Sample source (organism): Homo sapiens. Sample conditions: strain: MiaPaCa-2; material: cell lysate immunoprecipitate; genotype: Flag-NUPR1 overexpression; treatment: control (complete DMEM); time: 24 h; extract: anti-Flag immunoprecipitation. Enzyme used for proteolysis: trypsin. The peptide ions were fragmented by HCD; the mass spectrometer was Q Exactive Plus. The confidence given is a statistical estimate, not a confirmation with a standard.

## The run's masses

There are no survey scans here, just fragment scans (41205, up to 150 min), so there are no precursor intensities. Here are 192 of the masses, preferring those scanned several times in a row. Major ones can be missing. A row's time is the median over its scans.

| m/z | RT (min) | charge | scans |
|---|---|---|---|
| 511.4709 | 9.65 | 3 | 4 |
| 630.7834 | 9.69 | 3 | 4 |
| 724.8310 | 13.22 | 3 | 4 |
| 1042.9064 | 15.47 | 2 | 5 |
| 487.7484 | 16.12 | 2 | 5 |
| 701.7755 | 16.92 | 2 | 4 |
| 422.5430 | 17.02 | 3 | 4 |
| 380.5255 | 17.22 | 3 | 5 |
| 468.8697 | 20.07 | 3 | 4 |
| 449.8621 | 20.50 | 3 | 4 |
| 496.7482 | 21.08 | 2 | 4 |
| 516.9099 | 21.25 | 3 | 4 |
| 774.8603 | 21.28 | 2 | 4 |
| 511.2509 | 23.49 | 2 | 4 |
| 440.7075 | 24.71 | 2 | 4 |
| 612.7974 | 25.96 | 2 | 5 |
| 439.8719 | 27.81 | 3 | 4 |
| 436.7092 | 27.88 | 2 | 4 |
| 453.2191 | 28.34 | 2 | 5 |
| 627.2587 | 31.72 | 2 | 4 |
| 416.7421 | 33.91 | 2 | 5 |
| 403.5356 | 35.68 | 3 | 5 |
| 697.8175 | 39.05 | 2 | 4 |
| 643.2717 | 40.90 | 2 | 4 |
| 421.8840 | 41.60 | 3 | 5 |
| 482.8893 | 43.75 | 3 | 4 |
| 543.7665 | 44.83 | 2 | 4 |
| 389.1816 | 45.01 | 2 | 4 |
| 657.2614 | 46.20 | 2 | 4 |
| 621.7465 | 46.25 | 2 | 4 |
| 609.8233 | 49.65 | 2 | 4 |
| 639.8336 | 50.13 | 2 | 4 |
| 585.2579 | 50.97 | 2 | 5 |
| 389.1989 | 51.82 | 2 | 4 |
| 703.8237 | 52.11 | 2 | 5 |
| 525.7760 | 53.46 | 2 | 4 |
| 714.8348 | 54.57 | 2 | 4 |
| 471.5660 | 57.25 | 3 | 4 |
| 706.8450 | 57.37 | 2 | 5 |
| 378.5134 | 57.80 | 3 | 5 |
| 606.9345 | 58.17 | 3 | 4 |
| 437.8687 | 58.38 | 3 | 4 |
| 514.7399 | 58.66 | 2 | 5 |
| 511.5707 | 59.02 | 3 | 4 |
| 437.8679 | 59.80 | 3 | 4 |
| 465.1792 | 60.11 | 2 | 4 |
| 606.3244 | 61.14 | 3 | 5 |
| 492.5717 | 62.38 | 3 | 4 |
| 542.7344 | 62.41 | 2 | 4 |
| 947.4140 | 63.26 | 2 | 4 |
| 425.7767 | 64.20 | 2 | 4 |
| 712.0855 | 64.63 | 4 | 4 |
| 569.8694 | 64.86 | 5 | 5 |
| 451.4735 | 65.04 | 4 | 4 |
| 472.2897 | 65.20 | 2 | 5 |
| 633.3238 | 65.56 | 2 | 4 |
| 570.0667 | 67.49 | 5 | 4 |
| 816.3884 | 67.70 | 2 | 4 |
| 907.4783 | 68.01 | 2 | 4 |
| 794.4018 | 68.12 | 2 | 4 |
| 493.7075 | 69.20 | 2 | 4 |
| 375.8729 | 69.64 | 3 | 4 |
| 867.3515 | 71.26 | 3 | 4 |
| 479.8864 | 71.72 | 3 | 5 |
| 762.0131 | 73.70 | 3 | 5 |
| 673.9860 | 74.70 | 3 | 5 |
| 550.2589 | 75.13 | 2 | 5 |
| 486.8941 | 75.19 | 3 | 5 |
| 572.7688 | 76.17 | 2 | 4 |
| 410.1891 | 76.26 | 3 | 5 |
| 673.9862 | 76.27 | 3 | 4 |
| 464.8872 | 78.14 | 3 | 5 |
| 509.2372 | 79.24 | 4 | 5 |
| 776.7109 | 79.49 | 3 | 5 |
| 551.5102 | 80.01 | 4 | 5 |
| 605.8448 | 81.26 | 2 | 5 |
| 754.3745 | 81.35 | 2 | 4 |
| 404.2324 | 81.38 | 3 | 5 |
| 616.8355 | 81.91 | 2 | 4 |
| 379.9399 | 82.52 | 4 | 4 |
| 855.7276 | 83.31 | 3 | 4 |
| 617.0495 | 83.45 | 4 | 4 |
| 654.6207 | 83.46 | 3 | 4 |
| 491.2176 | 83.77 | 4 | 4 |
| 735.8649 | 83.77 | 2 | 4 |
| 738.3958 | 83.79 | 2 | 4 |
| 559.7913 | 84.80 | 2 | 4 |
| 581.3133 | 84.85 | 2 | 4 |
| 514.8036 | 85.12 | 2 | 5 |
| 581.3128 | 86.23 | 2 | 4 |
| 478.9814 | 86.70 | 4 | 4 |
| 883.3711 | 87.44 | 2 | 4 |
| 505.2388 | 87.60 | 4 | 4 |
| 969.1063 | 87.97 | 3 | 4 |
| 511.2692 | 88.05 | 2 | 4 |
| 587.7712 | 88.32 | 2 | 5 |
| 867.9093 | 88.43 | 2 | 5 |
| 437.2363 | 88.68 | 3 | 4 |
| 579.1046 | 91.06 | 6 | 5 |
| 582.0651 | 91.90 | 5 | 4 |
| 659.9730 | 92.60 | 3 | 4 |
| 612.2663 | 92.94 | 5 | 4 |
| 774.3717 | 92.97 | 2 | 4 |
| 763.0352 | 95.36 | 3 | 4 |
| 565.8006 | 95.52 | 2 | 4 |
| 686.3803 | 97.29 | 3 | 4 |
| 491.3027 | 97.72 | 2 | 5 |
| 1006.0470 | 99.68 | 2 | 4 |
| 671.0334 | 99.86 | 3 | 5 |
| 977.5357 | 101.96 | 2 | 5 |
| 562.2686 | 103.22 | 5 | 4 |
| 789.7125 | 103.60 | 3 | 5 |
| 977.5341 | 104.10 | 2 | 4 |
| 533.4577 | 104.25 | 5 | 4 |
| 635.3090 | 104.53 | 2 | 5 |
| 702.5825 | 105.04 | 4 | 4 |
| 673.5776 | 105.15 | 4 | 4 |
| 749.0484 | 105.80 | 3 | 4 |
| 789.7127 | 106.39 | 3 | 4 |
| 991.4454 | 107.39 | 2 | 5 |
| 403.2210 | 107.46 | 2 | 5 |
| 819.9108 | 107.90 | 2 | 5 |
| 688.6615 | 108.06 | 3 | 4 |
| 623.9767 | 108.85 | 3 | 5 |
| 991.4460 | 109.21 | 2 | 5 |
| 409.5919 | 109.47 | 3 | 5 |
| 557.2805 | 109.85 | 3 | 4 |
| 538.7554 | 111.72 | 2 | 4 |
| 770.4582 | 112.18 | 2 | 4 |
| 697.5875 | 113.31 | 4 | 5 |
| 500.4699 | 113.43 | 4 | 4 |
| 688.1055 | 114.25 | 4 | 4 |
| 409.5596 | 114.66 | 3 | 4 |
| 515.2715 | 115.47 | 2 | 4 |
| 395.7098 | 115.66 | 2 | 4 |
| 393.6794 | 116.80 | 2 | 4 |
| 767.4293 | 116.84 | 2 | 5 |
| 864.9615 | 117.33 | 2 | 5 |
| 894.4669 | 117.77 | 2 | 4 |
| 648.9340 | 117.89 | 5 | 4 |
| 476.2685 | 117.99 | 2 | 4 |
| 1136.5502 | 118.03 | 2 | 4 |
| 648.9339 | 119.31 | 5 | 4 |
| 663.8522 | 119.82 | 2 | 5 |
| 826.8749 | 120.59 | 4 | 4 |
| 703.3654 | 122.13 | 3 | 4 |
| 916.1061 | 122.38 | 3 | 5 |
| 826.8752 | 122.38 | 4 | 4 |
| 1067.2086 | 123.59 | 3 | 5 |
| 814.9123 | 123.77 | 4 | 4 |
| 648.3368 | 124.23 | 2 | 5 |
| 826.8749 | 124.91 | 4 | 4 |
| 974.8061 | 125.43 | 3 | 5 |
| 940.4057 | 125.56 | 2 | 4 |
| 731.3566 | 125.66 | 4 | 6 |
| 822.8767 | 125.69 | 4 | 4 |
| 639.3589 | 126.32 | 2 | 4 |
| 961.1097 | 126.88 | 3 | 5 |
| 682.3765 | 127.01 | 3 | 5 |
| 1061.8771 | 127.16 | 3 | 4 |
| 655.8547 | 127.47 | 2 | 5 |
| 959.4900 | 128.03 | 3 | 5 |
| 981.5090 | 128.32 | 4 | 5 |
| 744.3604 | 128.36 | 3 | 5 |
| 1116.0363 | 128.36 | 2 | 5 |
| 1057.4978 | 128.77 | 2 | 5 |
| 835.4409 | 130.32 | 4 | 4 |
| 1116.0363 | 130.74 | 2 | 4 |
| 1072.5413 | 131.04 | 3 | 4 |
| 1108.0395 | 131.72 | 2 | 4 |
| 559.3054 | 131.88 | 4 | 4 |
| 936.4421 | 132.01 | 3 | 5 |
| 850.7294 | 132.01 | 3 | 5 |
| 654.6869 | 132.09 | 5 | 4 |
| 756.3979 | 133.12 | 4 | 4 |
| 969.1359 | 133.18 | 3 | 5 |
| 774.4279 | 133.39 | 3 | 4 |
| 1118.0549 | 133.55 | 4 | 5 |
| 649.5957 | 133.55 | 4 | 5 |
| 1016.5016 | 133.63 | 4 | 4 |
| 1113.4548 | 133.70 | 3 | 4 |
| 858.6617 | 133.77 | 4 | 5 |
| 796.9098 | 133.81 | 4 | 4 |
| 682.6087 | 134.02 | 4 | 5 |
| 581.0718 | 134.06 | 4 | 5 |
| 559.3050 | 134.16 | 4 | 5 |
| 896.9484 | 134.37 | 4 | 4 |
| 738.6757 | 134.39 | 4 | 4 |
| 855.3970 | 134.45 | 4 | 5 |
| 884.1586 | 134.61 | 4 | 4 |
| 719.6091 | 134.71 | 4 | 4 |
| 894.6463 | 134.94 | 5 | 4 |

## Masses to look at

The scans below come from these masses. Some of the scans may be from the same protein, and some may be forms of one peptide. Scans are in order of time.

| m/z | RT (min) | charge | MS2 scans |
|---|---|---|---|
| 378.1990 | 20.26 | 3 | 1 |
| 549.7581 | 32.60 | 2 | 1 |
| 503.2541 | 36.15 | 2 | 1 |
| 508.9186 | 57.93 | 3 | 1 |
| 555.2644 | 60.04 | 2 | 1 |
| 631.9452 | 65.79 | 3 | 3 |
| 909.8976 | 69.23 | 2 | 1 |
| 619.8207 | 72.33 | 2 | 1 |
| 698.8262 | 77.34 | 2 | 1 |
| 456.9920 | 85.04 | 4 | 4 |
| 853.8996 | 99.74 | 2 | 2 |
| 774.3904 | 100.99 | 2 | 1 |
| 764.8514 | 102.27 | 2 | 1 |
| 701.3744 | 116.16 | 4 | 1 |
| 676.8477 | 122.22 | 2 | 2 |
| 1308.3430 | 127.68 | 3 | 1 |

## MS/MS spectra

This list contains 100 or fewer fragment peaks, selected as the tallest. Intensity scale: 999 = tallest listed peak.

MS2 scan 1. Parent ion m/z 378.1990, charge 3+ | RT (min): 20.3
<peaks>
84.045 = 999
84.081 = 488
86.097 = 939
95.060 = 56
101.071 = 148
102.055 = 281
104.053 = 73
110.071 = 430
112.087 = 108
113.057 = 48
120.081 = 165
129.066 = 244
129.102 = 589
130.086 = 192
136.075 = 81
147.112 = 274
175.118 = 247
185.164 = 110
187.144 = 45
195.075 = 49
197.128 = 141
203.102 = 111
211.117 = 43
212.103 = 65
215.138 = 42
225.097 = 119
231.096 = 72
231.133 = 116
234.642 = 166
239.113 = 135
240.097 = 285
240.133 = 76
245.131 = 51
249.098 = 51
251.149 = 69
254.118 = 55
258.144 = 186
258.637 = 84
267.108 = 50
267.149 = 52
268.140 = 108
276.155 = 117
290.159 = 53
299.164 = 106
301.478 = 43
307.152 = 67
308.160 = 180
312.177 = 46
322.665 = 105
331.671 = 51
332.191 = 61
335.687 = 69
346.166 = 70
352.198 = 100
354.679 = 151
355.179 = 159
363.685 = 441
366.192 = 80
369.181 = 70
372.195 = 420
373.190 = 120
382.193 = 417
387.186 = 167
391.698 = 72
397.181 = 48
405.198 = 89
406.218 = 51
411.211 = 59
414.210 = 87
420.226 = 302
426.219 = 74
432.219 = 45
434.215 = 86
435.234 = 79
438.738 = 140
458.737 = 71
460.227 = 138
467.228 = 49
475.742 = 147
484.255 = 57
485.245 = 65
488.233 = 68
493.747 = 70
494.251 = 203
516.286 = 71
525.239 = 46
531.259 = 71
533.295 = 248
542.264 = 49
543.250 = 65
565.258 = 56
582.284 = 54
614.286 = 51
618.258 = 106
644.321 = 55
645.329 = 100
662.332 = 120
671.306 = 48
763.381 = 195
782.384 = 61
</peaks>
Labelled peaks: [(147.112, "y1"), (276.155, "y2"), (405.198, "y3"), (203.102, "y3++"), (533.295, "y4"), (267.149, "y4++"), (662.332, "y5"), (331.671, "y5++"), (763.381, "y6"), (382.193, "y6++"), (438.738, "y7++"), (493.747, "b8++"), (129.102, "y1-H2O"), (130.086, "y1-NH3"), (258.144, "y2-H2O"), (387.186, "y3-H2O"), (258.637, "y4-NH3++"), (644.321, "y5-H2O"), (322.665, "y5-H2O++"), (373.190, "y6-H2O++"), (494.251, "y8-NH3++"), (239.113, "b2-H2O"), (240.097, "b2-NH3"), (352.198, "b3-H2O"), (582.284, "b5-H2O"), (101.071, "a1"), (372.195, "precursor-H2O+++"), (488.233, "internal-TEKE"), (84.045, "E-H2O immonium"), (84.081, "K-NH3 immonium"), (86.097, "L/I immonium"), (102.055, "E immonium")]
Candidate: QQITEKEEK
Estimated probability: 99%
Source protein: Nucleoprotein TPR (TPR, P12270)

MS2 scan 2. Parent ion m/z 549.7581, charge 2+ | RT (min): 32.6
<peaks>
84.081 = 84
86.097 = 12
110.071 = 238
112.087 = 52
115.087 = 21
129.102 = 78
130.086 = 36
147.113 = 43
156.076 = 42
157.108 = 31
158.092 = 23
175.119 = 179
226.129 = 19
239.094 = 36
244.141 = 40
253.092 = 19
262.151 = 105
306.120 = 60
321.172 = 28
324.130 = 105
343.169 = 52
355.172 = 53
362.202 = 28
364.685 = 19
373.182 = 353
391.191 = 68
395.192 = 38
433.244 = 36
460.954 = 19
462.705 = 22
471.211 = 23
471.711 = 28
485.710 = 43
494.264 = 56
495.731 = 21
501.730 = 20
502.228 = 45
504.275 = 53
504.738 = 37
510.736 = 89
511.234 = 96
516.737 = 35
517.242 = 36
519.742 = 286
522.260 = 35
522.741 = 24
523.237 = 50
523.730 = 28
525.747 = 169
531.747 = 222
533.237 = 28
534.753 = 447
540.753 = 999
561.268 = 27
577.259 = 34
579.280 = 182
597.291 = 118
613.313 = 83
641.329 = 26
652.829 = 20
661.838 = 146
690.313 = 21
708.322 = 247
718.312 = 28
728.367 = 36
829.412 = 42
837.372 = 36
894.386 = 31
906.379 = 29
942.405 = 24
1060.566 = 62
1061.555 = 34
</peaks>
Labelled peaks: [(175.119, "y1"), (262.151, "y2"), (391.191, "y3"), (577.259, "y5"), (485.710, "y8++"), (522.260, "b4"), (579.280, "b5"), (708.322, "b6"), (837.372, "b7"), (462.705, "b8++"), (157.108, "y1-H2O"), (158.092, "y1-NH3"), (244.141, "y2-H2O"), (373.182, "y3-H2O"), (502.228, "y4-H2O"), (561.268, "b5-H2O"), (690.313, "b6-H2O"), (906.379, "b8-H2O"), (494.264, "a4"), (540.753, "precursor-H2O++"), (84.081, "K-NH3 immonium"), (86.097, "L/I immonium"), (112.087, "R-NH3 immonium")]
Candidate: KLLEGEESR and a calcium ion in place of two protons (+37.947 Da), position not fixed by the fragments
Estimated probability: 90%
Source protein: Vimentin (VIM, P08670) (or a close relative)

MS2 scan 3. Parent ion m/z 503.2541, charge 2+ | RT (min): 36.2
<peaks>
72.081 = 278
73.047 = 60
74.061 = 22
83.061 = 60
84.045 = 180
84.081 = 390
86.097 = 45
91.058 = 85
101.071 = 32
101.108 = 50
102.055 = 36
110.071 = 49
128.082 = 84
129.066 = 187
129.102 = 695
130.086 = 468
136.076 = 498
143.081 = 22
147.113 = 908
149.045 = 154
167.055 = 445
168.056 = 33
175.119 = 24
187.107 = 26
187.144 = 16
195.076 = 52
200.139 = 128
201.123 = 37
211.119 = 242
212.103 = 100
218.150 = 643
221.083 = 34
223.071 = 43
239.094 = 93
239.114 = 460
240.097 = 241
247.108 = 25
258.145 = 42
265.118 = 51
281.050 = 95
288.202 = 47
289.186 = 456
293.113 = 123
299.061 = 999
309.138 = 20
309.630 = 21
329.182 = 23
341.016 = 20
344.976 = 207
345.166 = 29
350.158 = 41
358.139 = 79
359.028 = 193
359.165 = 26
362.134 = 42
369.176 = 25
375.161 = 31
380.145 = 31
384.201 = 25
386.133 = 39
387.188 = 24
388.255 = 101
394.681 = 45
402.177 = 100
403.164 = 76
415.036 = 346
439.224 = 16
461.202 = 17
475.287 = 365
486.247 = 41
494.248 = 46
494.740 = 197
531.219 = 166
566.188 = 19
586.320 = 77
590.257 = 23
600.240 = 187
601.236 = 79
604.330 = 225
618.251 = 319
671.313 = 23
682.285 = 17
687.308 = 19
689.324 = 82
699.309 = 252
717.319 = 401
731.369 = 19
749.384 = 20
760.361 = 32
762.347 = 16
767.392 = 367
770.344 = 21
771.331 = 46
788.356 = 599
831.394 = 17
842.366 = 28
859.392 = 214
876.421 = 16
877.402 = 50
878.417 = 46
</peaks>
Labelled peaks: none
Candidate: unassigned

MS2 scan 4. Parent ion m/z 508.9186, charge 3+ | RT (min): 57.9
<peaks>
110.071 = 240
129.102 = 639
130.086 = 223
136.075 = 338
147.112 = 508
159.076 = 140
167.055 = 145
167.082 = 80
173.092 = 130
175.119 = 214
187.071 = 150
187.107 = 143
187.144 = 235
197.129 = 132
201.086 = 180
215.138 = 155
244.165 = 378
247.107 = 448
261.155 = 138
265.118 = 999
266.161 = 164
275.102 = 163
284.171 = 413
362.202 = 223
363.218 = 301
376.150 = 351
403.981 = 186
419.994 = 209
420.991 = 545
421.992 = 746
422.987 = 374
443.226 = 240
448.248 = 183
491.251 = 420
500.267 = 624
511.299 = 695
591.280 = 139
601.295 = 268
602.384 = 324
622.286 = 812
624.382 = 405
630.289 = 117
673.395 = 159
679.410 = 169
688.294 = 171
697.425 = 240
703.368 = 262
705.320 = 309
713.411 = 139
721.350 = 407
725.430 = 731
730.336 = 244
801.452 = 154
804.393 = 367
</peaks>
Labelled peaks: [(147.112, "y1"), (261.155, "y2"), (362.202, "y3"), (491.251, "y4"), (622.286, "y5"), (721.350, "y6"), (591.280, "b5"), (705.320, "b6"), (804.393, "b7"), (129.102, "y1-H2O"), (130.086, "y1-NH3"), (173.092, "y3-NH3++"), (688.294, "b6-NH3"), (443.226, "b8-H2O++")]
Candidate: KTETMNVVMETNK
Estimated probability: 99%
Source protein: Nucleoprotein TPR (TPR, P12270)

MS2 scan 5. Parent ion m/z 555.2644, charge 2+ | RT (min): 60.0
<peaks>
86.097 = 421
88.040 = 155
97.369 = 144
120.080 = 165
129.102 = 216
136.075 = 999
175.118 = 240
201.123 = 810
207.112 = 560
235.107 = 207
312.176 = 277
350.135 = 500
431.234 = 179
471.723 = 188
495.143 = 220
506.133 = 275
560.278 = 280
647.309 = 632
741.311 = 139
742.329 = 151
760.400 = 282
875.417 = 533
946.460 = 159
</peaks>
Labelled peaks: none
Candidate: unassigned

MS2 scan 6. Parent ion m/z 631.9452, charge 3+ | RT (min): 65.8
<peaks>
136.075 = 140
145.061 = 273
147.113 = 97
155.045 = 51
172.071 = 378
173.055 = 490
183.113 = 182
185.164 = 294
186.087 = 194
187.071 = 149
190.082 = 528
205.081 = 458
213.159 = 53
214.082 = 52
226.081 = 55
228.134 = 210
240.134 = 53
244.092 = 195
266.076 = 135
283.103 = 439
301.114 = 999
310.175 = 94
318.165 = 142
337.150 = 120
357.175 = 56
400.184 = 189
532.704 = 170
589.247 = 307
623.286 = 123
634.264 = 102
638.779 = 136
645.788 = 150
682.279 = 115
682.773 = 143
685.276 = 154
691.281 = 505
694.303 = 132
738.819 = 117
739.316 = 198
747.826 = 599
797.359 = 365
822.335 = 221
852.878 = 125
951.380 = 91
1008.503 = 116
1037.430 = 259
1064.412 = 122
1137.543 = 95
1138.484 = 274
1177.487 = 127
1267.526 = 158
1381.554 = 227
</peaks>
Labelled peaks: [(205.081, "y1"), (318.165, "y2"), (685.276, "y5"), (822.335, "y6"), (1037.430, "y8"), (1138.484, "y9"), (1267.526, "y10"), (634.264, "y10++"), (1381.554, "y11"), (691.281, "y11++"), (747.826, "y12++"), (797.359, "y13++"), (173.055, "b2"), (301.114, "b3"), (400.184, "b4"), (187.071, "y1-H2O"), (682.279, "y11-H2O++"), (682.773, "y11-NH3++"), (738.819, "y12-H2O++"), (852.878, "y14-NH3++"), (155.045, "b2-H2O"), (283.103, "b3-H2O"), (739.316, "b7-NH3"), (145.061, "a2"), (185.164, "internal-VI-CO"), (186.087, "internal-GQ"), (213.159, "internal-VI"), (226.081, "internal-NE-H2O"), (228.134, "internal-QV"), (244.092, "internal-NE"), (357.175, "internal-INE")]
Candidate: DGQVINETSQHHDDLE(cam)
Estimated probability: 90%
Source protein: Vimentin (VIM, P08670)

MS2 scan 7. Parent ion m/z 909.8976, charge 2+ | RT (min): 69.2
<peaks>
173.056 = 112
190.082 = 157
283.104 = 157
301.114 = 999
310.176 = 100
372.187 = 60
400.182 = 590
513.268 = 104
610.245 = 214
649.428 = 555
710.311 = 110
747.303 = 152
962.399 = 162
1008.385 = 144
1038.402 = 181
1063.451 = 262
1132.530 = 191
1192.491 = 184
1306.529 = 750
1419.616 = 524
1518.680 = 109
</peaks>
Labelled peaks: [(610.245, "y5"), (747.303, "y6"), (962.399, "y8"), (1063.451, "y9"), (1192.491, "y10"), (1306.529, "y11"), (1419.616, "y12"), (710.311, "y12++"), (1518.680, "y13"), (173.056, "b2"), (301.114, "b3"), (400.182, "b4"), (513.268, "b5"), (283.104, "b3-H2O"), (372.187, "a4")]
Candidate: DGQVINETSQHHD(-h2o)DLE
Estimated probability: 40%
Also possible: DGQVINETSQHHDD(-h2o)LE 40%; DGQVINETSQHHDDLE(-h2o) 10%
Positional isomers that this scan does not fully resolve.
Source protein: Vimentin (VIM, P08670)

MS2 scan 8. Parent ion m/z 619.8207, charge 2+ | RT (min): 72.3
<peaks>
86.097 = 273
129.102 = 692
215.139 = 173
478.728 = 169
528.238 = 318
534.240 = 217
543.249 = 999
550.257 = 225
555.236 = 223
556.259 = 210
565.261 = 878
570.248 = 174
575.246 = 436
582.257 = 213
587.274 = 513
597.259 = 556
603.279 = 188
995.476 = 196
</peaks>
Labelled peaks: none
Candidate: unassigned

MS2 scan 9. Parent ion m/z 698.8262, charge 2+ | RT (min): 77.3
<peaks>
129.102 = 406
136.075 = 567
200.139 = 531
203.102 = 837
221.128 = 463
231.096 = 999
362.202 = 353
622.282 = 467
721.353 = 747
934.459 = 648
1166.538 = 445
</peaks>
Compared with scan 4, the neutral mass is about 128.10 Da lighter. Shared peaks include that scan's y3, y5 and y6.
Labelled peaks: [(362.202, "y3"), (622.282, "y5"), (721.353, "y6"), (934.459, "y8"), (1166.538, "y10"), (231.096, "b2"), (129.102, "y1-H2O"), (203.102, "a2")]
Candidate: TETMNVVMETNK
Estimated probability: 90%
Source protein: Nucleoprotein TPR (TPR, P12270)

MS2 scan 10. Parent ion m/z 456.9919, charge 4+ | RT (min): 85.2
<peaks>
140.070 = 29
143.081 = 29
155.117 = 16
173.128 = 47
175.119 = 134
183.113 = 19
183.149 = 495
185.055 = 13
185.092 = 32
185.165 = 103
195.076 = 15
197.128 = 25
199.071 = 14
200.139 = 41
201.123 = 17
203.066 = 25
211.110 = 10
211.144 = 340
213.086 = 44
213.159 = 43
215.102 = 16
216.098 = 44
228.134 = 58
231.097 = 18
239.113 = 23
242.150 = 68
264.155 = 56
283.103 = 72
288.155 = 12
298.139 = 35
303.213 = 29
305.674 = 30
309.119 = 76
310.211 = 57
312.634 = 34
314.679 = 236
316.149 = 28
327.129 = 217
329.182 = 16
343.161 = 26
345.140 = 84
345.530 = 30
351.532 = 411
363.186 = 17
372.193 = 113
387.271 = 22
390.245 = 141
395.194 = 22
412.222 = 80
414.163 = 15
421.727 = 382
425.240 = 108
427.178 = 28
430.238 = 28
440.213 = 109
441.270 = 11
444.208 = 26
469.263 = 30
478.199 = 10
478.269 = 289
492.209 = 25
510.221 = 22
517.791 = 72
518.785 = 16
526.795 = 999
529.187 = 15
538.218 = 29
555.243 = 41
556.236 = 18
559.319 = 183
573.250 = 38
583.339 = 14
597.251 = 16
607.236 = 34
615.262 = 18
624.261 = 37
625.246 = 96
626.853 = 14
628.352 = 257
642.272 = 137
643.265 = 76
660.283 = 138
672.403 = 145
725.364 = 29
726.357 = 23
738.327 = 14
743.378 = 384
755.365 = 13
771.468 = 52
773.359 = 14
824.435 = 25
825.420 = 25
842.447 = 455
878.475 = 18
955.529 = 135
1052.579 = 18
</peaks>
Labelled peaks: [(175.119, "y1"), (303.213, "y2"), (390.245, "y3"), (264.155, "y4++"), (628.352, "y5"), (314.679, "y5++"), (743.378, "y6"), (372.193, "y6++"), (842.447, "y7"), (421.727, "y7++"), (955.529, "y8"), (478.269, "y8++"), (1052.579, "y9"), (526.795, "y9++"), (351.532, "y9+++"), (583.339, "y10++"), (626.853, "y11++"), (231.097, "b2"), (345.140, "b3"), (573.250, "b5"), (660.283, "b6"), (773.359, "b7"), (305.674, "y5-H2O++"), (725.364, "y6-H2O"), (726.357, "y6-NH3"), (363.186, "y6-H2O++"), (824.435, "y7-H2O"), (825.420, "y7-NH3"), (469.263, "y8-H2O++"), (517.791, "y9-H2O++"), (213.086, "b2-H2O"), (327.129, "b3-H2O"), (440.213, "b4-H2O"), (555.243, "b5-H2O"), (642.272, "b6-H2O"), (173.128, "internal-SL-CO"), (183.113, "internal-SL-H2O"), (183.149, "internal-LP-CO"), (185.055, "internal-DS-H2O"), (185.165, "internal-LV-CO"), (200.139, "internal-NL-CO"), (201.123, "internal-SL"), (203.066, "internal-DS"), (211.144, "internal-LP"), (213.159, "internal-LV"), (215.102, "internal-VD"), (216.098, "internal-TN"), (228.134, "internal-NL"), (239.113, "internal-TH"), (298.139, "internal-LDS-H2O"), (310.211, "internal-PLV"), (316.149, "internal-LDS"), (329.182, "internal-TNL"), (343.161, "internal-NLD"), (425.240, "internal-PLVD"), (444.208, "internal-TNLD")]
Candidate: ETNLDSLPLVDTHSKR
Estimated probability: 99%
Source protein: Vimentin (VIM, P08670)

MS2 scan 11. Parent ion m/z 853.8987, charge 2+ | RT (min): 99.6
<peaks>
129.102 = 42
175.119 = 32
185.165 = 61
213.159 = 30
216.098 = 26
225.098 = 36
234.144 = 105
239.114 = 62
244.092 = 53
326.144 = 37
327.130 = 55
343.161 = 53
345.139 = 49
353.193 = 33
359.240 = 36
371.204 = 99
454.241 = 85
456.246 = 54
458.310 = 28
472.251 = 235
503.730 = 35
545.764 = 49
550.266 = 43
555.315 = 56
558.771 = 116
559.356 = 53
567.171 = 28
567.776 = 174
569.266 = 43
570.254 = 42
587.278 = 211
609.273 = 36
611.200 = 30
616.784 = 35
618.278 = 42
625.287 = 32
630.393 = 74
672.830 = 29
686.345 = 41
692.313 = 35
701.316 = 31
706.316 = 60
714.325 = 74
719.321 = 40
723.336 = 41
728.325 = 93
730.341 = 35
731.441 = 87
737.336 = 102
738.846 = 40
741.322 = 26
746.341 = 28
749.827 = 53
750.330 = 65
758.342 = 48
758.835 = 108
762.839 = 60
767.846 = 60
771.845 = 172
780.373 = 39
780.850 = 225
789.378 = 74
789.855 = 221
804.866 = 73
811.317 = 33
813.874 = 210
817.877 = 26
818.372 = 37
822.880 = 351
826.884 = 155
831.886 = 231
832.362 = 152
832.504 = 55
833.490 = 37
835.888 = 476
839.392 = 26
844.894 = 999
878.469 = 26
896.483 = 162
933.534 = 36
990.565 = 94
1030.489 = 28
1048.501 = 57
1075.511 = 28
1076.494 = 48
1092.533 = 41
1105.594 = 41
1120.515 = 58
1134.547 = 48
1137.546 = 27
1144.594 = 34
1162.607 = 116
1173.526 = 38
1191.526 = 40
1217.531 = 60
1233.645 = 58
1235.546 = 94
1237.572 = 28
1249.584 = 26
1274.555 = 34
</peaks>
Labelled peaks: [(234.144, "y2"), (371.204, "y3"), (472.251, "y4"), (587.278, "y5"), (686.345, "y6"), (896.483, "y8"), (1249.584, "y11"), (625.287, "y11++"), (738.846, "y13++"), (789.378, "y14++"), (345.139, "b3"), (611.200, "b5"), (811.317, "b7"), (1120.515, "b10"), (1235.546, "b11"), (737.336, "b13++"), (780.850, "b14++"), (129.102, "y1-H2O"), (353.193, "y3-H2O"), (454.241, "y4-H2O"), (569.266, "y5-H2O"), (570.254, "y5-NH3"), (878.469, "y8-H2O"), (616.784, "y11-NH3++"), (672.830, "y12-H2O++"), (730.341, "y13-NH3++"), (780.373, "y14-H2O++"), (327.130, "b3-H2O"), (1217.531, "b11-H2O"), (728.325, "b13-H2O++"), (771.845, "b14-H2O++"), (844.894, "precursor-H2O++"), (185.165, "internal-LV-CO"), (213.159, "internal-LV"), (216.098, "internal-TN"), (225.098, "internal-HS"), (239.114, "internal-TH"), (326.144, "internal-THS")]
Candidate: ETNLDSLPLVDTHSK with a calcium ion in place of two protons (+37.947 Da); the site is not settled
Estimated probability: 90%
Source protein: Vimentin (VIM, P08670)

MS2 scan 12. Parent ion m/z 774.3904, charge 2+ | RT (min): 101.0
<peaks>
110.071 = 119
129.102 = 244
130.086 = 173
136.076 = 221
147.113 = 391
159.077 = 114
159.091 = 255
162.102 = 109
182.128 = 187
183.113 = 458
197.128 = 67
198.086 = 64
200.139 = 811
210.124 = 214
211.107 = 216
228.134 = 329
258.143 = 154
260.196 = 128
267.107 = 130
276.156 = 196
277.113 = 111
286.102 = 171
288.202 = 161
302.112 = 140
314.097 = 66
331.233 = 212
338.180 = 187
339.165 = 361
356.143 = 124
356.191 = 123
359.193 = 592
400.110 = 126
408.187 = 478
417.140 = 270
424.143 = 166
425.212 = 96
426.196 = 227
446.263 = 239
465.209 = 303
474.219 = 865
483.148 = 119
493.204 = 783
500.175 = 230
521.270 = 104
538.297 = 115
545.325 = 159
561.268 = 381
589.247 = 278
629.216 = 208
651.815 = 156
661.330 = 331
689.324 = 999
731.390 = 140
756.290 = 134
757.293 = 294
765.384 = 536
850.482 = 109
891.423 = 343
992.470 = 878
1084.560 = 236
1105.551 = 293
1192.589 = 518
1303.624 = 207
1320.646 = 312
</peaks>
Labelled peaks: [(147.113, "y1"), (260.196, "y2"), (331.233, "y3"), (446.263, "y4"), (545.325, "y5"), (731.390, "y6"), (891.423, "y7"), (992.470, "y8"), (1105.551, "y9"), (1192.589, "y10"), (1320.646, "y11"), (228.134, "b2"), (356.191, "b3"), (129.102, "y1-H2O"), (130.086, "y1-NH3"), (1303.624, "y11-NH3"), (651.815, "y11-H2O++"), (210.124, "b2-H2O"), (211.107, "b2-NH3"), (338.180, "b3-H2O"), (339.165, "b3-NH3"), (425.212, "b4-H2O"), (426.196, "b4-NH3"), (538.297, "b5-H2O"), (200.139, "a2"), (765.384, "precursor-H2O++")]
Candidate: QVQSLTC(cam)E(cam)VDALK
Estimated probability: 90%
Source protein: Vimentin (VIM, P08670)

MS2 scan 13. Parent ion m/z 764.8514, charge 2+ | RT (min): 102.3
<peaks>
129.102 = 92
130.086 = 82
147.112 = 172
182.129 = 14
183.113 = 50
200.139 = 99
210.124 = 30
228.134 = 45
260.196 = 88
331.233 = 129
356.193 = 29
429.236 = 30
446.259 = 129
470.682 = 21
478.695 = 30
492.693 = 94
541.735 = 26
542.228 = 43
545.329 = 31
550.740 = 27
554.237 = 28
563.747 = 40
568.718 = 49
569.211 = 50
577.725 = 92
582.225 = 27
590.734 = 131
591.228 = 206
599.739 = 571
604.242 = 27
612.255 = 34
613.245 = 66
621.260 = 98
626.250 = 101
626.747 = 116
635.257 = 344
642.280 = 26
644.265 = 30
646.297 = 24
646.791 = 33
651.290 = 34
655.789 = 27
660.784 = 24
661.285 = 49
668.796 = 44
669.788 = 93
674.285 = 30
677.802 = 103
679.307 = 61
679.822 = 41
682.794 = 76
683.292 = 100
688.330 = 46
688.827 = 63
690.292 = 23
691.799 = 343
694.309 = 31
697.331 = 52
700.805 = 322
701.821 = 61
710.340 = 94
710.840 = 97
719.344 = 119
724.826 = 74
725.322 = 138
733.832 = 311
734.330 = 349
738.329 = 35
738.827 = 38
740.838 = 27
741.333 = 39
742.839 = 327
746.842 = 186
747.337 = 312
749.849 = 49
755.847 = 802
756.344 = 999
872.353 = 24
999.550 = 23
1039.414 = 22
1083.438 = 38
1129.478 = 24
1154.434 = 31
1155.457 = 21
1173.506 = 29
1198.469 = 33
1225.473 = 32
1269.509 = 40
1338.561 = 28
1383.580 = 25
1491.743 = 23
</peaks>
Compared with scan 12, this peptide measures about 19.08 Da lighter. The peaks in common include scan 12's b2, b3, y1, y2, y3, y4 and y5. Moved by the same mass: scan 12's y7 to 872.353, y10 to 1173.506.
Labelled peaks: [(147.112, "y1"), (260.196, "y2"), (331.233, "y3"), (446.259, "y4"), (545.329, "y5"), (872.353, "y7"), (1173.506, "y10"), (651.290, "y11++"), (228.134, "b2"), (356.193, "b3"), (1083.438, "b9"), (1198.469, "b10"), (1269.509, "b11"), (129.102, "y1-H2O"), (130.086, "y1-NH3"), (429.236, "y4-NH3"), (694.309, "y6-H2O"), (642.280, "y11-H2O++"), (210.124, "b2-H2O"), (200.139, "a2"), (755.847, "precursor-H2O++"), (756.344, "precursor-NH3++")]
Candidate: QVQSLTC(cam)EVDALK with a calcium ion in place of two protons (+37.947 Da); the site is not settled
Estimated probability: 75%
Source protein: Vimentin (VIM, P08670), if the peptide is right

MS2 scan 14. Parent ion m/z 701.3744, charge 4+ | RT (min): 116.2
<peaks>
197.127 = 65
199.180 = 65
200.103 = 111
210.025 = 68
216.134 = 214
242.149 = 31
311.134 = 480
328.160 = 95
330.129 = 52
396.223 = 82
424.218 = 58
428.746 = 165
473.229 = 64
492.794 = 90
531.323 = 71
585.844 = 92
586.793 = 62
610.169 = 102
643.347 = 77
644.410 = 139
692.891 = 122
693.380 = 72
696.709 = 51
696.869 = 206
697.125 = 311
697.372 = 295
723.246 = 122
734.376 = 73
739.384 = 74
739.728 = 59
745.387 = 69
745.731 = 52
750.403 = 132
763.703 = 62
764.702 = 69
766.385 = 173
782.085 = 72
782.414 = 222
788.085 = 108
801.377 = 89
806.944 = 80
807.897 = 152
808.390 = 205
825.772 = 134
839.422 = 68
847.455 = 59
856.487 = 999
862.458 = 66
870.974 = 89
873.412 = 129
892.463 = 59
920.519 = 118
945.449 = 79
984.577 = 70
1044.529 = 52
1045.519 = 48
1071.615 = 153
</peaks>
Labelled peaks: [(531.323, "y5"), (644.410, "y6"), (856.487, "y8"), (428.746, "y8++"), (984.577, "y9"), (492.794, "y9++"), (1071.615, "y10"), (585.844, "y11++"), (692.891, "y13++"), (750.403, "y14++"), (806.944, "y15++"), (870.974, "y16++"), (920.519, "y17++"), (745.387, "y20+++"), (788.085, "y21+++"), (825.772, "y22+++"), (200.103, "b2"), (328.160, "b3"), (862.458, "y16-NH3++"), (311.134, "b3-NH3"), (424.218, "b4-NH3"), (808.390, "b7-H2O"), (945.449, "b8-H2O"), (473.229, "b8-H2O++"), (1044.529, "b9-H2O"), (586.793, "b10-H2O++"), (807.897, "b14-H2O++"), (696.869, "precursor-H2O++++"), (216.134, "internal-SK"), (242.149, "internal-QI"), (330.129, "internal-DVD"), (697.125, "precursor-H2O++++ 13C"), (697.372, "precursor-H2O++++ 13C2")]
Candidate: QAQIQEQHVQIDVDVSKPDLTAALR
Estimated probability: 99%
Source protein: Vimentin (VIM, P08670)

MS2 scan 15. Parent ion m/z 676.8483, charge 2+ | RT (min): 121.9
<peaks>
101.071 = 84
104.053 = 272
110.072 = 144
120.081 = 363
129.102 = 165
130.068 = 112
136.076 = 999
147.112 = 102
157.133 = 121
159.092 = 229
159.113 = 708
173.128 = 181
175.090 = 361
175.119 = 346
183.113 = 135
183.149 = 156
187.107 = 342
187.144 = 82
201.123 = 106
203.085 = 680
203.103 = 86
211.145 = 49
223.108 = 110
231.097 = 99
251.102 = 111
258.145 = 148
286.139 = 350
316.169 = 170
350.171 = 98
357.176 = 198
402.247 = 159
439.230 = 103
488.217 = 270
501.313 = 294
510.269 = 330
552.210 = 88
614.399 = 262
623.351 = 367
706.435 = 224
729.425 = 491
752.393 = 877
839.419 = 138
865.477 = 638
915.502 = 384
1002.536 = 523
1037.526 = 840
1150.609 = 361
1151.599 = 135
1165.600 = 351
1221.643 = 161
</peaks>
Labelled peaks: [(175.119, "y1"), (439.230, "y3"), (510.269, "y4"), (623.351, "y5"), (752.393, "y6"), (865.477, "y7"), (1037.526, "y8"), (1150.609, "y9"), (1221.643, "y10"), (203.085, "b2"), (316.169, "b3"), (488.217, "b4"), (175.090, "a2"), (258.145, "internal-LD(cam)-CO"), (286.139, "internal-LD(cam)"), (357.176, "internal-ALD(cam)"), (104.053, "M immonium"), (136.076, "Y immonium")]
Candidate: MALD(cam)IEIATYR
Estimated probability: 90%
Source protein: Vimentin (VIM, P08670) (or a close relative)

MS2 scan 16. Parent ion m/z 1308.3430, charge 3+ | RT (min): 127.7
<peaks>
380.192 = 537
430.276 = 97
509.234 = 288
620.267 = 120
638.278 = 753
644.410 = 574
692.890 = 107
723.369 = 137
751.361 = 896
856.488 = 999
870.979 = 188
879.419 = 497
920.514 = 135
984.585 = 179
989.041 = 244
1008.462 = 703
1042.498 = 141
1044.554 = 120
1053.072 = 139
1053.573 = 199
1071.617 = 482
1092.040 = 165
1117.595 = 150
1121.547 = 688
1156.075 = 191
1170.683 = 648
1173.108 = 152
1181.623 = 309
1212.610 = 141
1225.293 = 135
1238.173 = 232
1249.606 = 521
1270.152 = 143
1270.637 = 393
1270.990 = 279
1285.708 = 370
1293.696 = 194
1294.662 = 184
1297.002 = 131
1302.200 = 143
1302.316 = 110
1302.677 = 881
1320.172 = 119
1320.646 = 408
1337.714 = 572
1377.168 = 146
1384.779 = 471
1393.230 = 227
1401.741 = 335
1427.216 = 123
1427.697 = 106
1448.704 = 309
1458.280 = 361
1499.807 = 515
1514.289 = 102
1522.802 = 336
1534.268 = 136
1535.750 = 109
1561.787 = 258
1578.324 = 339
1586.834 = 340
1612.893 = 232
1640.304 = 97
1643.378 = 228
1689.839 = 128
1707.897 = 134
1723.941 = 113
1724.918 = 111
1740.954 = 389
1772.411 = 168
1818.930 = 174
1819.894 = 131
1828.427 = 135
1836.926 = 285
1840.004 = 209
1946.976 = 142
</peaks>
Relative to scan 14, this peptide measures about 1120.54 Da heavier. Shared peaks include scan 14's y6, y8, y9, y10, y13++, y16++ and y17++. Moved by the same mass, divided by the ion's charge: scan 14's b2 to 1320.646 (b11 here), b3 to 1448.704 (b12 here), y9++ to 1053.072 (y19++ here).
Labelled peaks: [(430.276, "y4"), (644.410, "y6"), (856.488, "y8"), (984.585, "y9"), (1071.617, "y10"), (1170.683, "y11"), (1285.708, "y12"), (1384.779, "y13"), (692.890, "y13++"), (1499.807, "y14"), (1612.893, "y15"), (1740.954, "y16"), (870.979, "y16++"), (1840.004, "y17"), (920.514, "y17++"), (989.041, "y18++"), (1053.072, "y19++"), (1117.595, "y20++"), (1181.623, "y21++"), (1238.173, "y22++"), (1302.200, "y23++"), (1337.714, "y24++"), (1401.741, "y25++"), (1458.280, "y26++"), (1522.802, "y27++"), (1586.834, "y28++"), (1643.378, "y29++"), (1707.897, "y30++"), (1772.411, "y31++"), (1836.926, "y32++"), (380.192, "b3"), (509.234, "b4"), (638.278, "b5"), (751.361, "b6"), (879.419, "b7"), (1008.462, "b8"), (1121.547, "b9"), (1249.606, "b10"), (1320.646, "b11"), (1448.704, "b12"), (1561.787, "b13"), (1689.839, "b14"), (1042.498, "b17++"), (1092.040, "b18++"), (1156.075, "b19++"), (1212.610, "b20++"), (1377.168, "b23++"), (1534.268, "b26++"), (1640.304, "b28++"), (1044.554, "y19-NH3++"), (1173.108, "y21-NH3++"), (1393.230, "y25-NH3++"), (1514.289, "y27-NH3++"), (1578.324, "y28-NH3++"), (1828.427, "y32-NH3++"), (620.267, "b5-H2O"), (723.369, "a6"), (1302.677, "precursor-NH3+++"), (1053.573, "y19++ 13C")]
Candidate: LHEEEIQELQAQIQEQHVQIDVDVSKPDLTAALR
Estimated probability: 99%
Source protein: Vimentin (VIM, P08670)

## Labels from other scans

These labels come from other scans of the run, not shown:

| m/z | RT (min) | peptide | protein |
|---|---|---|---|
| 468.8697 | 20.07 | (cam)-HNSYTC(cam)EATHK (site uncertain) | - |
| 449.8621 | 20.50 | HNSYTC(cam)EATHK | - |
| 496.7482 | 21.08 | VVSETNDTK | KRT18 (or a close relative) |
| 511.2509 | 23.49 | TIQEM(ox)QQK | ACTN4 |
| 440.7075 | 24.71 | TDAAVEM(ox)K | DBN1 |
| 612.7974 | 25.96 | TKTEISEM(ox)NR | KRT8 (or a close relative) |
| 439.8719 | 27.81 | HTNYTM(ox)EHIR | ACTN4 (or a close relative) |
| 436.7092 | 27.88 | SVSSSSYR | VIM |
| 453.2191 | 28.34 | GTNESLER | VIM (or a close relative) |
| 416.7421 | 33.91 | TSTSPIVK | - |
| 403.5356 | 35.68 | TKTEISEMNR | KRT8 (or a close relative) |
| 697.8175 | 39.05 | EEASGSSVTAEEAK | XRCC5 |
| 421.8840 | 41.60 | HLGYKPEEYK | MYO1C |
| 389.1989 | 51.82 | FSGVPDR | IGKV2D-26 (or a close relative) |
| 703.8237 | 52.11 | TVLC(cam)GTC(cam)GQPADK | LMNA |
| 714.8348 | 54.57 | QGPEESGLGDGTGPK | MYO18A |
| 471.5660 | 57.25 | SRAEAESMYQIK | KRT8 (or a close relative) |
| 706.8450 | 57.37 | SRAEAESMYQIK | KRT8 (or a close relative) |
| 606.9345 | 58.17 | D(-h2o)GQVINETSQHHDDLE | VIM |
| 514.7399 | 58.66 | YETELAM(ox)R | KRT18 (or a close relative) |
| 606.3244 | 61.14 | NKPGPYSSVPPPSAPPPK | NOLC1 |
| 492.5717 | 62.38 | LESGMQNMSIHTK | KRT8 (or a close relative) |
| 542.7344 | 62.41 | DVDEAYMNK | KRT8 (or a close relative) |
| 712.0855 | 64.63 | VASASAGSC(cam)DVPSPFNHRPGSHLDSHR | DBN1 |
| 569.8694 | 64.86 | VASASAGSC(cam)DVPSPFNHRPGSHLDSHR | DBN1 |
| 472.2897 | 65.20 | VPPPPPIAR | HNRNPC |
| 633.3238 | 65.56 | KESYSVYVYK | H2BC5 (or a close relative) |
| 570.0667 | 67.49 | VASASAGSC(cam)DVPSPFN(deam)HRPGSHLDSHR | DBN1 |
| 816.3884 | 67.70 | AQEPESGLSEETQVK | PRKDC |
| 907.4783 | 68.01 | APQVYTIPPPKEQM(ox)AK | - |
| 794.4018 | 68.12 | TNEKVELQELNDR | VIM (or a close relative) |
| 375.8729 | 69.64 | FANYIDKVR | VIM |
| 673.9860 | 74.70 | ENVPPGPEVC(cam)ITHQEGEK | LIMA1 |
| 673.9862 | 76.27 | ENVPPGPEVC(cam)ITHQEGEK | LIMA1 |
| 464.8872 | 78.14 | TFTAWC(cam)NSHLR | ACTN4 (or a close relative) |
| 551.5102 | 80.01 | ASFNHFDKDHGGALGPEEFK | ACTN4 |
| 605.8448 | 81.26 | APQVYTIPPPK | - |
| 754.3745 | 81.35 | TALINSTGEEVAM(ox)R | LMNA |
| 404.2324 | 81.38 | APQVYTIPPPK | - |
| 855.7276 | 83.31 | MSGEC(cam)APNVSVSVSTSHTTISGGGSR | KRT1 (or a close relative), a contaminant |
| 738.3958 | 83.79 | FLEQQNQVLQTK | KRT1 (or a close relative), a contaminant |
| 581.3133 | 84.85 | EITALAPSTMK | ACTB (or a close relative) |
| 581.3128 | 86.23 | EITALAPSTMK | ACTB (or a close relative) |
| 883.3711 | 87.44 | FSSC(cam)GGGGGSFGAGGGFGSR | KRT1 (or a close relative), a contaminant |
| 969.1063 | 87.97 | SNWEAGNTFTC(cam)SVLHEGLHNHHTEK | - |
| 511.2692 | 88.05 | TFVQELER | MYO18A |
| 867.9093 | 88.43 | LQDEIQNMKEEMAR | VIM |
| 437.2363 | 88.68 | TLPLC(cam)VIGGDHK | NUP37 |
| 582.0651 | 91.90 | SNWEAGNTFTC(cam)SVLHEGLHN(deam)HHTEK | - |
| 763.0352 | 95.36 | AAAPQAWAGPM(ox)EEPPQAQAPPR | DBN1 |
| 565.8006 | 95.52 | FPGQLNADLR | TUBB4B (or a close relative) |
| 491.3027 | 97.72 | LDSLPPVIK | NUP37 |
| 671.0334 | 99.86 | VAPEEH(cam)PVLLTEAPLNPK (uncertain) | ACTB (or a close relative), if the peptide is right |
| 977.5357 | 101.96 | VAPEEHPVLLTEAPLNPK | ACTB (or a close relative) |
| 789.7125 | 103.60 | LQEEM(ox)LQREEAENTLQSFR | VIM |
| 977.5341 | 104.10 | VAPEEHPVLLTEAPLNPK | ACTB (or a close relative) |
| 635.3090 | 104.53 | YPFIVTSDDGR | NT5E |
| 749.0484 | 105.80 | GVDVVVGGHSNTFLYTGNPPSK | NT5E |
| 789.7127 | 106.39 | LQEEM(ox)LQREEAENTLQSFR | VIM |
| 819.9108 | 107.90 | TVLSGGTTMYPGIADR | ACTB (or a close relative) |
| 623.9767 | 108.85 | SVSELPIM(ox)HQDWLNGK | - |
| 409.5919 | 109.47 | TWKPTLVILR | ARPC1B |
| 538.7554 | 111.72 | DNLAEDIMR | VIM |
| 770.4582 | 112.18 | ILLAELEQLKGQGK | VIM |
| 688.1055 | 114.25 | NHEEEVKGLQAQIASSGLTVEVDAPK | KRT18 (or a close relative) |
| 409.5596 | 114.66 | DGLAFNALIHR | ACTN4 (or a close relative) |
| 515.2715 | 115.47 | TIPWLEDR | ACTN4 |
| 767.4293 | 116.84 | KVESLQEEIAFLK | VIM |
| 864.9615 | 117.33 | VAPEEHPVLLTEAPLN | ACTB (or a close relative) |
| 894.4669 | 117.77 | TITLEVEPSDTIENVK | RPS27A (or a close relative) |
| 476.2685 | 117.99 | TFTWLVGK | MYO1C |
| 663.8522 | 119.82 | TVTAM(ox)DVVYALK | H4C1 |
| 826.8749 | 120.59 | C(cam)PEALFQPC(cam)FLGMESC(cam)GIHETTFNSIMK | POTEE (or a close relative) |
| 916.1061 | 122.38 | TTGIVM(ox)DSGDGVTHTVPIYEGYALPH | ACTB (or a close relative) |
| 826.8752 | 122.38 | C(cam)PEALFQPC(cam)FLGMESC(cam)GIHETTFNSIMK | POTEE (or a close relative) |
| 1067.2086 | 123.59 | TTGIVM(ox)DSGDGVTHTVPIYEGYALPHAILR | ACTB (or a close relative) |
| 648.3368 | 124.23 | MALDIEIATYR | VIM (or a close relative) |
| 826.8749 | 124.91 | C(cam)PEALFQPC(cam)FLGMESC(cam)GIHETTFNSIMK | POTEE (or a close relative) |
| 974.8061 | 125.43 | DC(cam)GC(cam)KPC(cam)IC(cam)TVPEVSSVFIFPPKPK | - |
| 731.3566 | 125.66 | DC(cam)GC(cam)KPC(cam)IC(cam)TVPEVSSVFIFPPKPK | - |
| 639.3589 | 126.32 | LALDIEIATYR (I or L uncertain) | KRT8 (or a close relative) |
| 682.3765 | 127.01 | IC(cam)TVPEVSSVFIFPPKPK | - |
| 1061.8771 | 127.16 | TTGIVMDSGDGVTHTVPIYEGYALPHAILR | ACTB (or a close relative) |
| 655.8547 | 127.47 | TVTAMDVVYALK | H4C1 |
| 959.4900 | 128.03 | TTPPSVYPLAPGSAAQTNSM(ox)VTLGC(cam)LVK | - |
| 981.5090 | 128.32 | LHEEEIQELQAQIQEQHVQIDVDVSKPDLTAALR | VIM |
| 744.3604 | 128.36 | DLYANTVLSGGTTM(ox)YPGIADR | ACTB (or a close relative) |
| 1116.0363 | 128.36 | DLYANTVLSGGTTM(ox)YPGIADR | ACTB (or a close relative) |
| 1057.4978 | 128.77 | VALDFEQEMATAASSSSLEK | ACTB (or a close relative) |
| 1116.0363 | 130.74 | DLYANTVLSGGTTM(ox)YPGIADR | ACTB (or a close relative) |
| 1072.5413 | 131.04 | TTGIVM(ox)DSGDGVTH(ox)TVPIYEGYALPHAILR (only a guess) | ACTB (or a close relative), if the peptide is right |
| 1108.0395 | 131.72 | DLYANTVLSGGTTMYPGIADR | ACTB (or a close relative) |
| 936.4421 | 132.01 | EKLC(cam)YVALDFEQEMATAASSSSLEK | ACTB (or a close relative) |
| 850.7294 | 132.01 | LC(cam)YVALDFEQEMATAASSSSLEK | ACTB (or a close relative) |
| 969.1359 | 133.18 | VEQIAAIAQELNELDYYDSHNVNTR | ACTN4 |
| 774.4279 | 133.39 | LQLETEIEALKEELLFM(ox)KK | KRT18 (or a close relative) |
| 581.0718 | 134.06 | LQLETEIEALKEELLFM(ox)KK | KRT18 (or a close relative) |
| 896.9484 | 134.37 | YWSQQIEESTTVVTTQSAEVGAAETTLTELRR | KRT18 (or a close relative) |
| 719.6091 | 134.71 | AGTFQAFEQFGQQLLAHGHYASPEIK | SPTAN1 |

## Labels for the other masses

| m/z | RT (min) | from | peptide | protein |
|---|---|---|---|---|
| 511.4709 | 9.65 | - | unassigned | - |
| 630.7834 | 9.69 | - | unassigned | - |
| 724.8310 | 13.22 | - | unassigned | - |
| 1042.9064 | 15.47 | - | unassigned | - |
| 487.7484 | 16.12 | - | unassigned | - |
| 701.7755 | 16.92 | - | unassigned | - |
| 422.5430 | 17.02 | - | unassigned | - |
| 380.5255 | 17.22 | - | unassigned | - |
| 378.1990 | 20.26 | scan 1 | QQITEKEEK | TPR |
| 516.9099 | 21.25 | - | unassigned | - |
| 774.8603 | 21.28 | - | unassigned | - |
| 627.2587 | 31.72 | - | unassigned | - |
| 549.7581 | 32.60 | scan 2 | KLLEGEESR, carrying a calcium ion in place of two protons (+37.947 Da) at an undetermined site | VIM (or a close relative) |
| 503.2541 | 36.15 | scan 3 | unassigned | - |
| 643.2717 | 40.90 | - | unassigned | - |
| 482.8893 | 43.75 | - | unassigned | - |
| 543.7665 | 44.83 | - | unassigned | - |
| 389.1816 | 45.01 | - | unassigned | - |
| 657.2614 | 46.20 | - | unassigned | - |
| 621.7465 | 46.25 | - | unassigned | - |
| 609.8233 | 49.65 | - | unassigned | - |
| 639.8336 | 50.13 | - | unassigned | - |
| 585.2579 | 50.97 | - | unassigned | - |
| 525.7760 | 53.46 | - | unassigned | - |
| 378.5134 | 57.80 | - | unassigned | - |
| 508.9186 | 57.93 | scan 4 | KTETMNVVMETNK | TPR |
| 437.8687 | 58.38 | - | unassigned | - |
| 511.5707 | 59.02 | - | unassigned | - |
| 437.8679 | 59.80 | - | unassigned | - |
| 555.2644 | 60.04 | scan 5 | unassigned | - |
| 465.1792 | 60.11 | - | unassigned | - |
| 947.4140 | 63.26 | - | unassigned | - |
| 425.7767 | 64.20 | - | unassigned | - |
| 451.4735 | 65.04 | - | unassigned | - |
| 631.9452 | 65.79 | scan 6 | DGQVINETSQHHDDLE(cam) | VIM |
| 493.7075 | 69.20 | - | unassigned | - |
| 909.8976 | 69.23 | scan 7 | DGQVINETSQHHD(-h2o)DLE (site uncertain) | VIM |
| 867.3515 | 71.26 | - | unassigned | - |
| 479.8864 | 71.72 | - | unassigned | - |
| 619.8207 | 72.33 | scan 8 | unassigned | - |
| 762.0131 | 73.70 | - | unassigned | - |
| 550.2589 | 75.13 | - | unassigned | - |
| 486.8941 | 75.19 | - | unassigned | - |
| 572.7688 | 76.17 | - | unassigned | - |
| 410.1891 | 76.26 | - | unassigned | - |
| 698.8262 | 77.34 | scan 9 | TETMNVVMETNK | TPR |
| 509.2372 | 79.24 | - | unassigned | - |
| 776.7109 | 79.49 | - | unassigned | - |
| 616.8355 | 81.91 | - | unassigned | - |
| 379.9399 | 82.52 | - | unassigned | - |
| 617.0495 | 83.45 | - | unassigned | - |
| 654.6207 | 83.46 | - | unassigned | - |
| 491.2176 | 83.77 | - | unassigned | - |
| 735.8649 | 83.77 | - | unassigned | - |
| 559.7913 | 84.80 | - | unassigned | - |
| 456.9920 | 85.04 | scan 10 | ETNLDSLPLVDTHSKR | VIM |
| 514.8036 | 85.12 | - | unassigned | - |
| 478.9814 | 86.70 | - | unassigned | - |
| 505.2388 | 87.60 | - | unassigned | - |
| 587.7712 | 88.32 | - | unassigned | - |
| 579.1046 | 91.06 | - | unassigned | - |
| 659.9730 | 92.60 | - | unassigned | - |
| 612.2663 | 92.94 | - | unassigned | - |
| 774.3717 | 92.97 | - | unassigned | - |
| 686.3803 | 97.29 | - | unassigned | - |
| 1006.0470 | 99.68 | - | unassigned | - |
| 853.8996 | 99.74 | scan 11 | ETNLDSLPLVDTHSK + a calcium ion in place of two protons (+37.947 Da) (site open) | VIM |
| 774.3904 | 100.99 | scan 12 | QVQSLTC(cam)E(cam)VDALK | VIM |
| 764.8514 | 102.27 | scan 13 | QVQSLTC(cam)EVDALK, carrying a calcium ion in place of two protons (+37.947 Da) at an undetermined site (uncertain) | VIM, if the peptide is right |
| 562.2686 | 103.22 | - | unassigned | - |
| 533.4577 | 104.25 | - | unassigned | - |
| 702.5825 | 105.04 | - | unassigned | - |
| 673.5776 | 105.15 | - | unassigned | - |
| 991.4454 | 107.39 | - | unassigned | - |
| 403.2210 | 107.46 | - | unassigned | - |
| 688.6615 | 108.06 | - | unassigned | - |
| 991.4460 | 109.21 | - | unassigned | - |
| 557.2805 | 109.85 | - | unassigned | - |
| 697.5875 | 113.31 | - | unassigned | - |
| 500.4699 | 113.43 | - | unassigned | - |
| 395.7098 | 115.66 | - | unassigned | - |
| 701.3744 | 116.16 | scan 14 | QAQIQEQHVQIDVDVSKPDLTAALR | VIM |
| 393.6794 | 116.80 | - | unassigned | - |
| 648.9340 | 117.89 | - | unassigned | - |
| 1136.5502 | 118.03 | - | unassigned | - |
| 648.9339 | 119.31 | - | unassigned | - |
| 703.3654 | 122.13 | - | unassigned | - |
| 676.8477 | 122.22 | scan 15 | MALD(cam)IEIATYR | VIM (or a close relative) |
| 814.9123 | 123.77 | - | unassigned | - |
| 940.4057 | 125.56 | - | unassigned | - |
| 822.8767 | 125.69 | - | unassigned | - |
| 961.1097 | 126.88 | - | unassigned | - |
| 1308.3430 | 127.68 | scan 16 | LHEEEIQELQAQIQEQHVQIDVDVSKPDLTAALR | VIM |
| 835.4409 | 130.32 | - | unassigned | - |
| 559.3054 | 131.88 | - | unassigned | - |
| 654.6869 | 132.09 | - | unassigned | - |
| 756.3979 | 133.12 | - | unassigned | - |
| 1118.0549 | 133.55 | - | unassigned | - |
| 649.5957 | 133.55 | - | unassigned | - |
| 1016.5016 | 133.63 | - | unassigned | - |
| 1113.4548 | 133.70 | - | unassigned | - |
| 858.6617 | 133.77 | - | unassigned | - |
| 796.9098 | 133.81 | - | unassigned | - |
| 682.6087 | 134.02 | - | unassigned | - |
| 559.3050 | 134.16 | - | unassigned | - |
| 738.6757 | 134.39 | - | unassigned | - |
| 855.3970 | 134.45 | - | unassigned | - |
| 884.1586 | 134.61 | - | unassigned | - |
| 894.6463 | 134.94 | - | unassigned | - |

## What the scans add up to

- Scans 1, 4 and 9: 3 peptides of Nucleoprotein TPR (TPR, P12270). These scans cover residues 1265-1277 and 1544-1552 of its 2363 residues.
- Scans 2, 6, 7, 10, 11, 12, 14, 15 and 16: 8 peptides of Vimentin (VIM, P08670). These scans cover residues 237-270, 322-334, 391-410, 425-440 and 451-466 of its 466 residues. 2 of the peptides could also come from a close relative. Scan 13 may belong here too.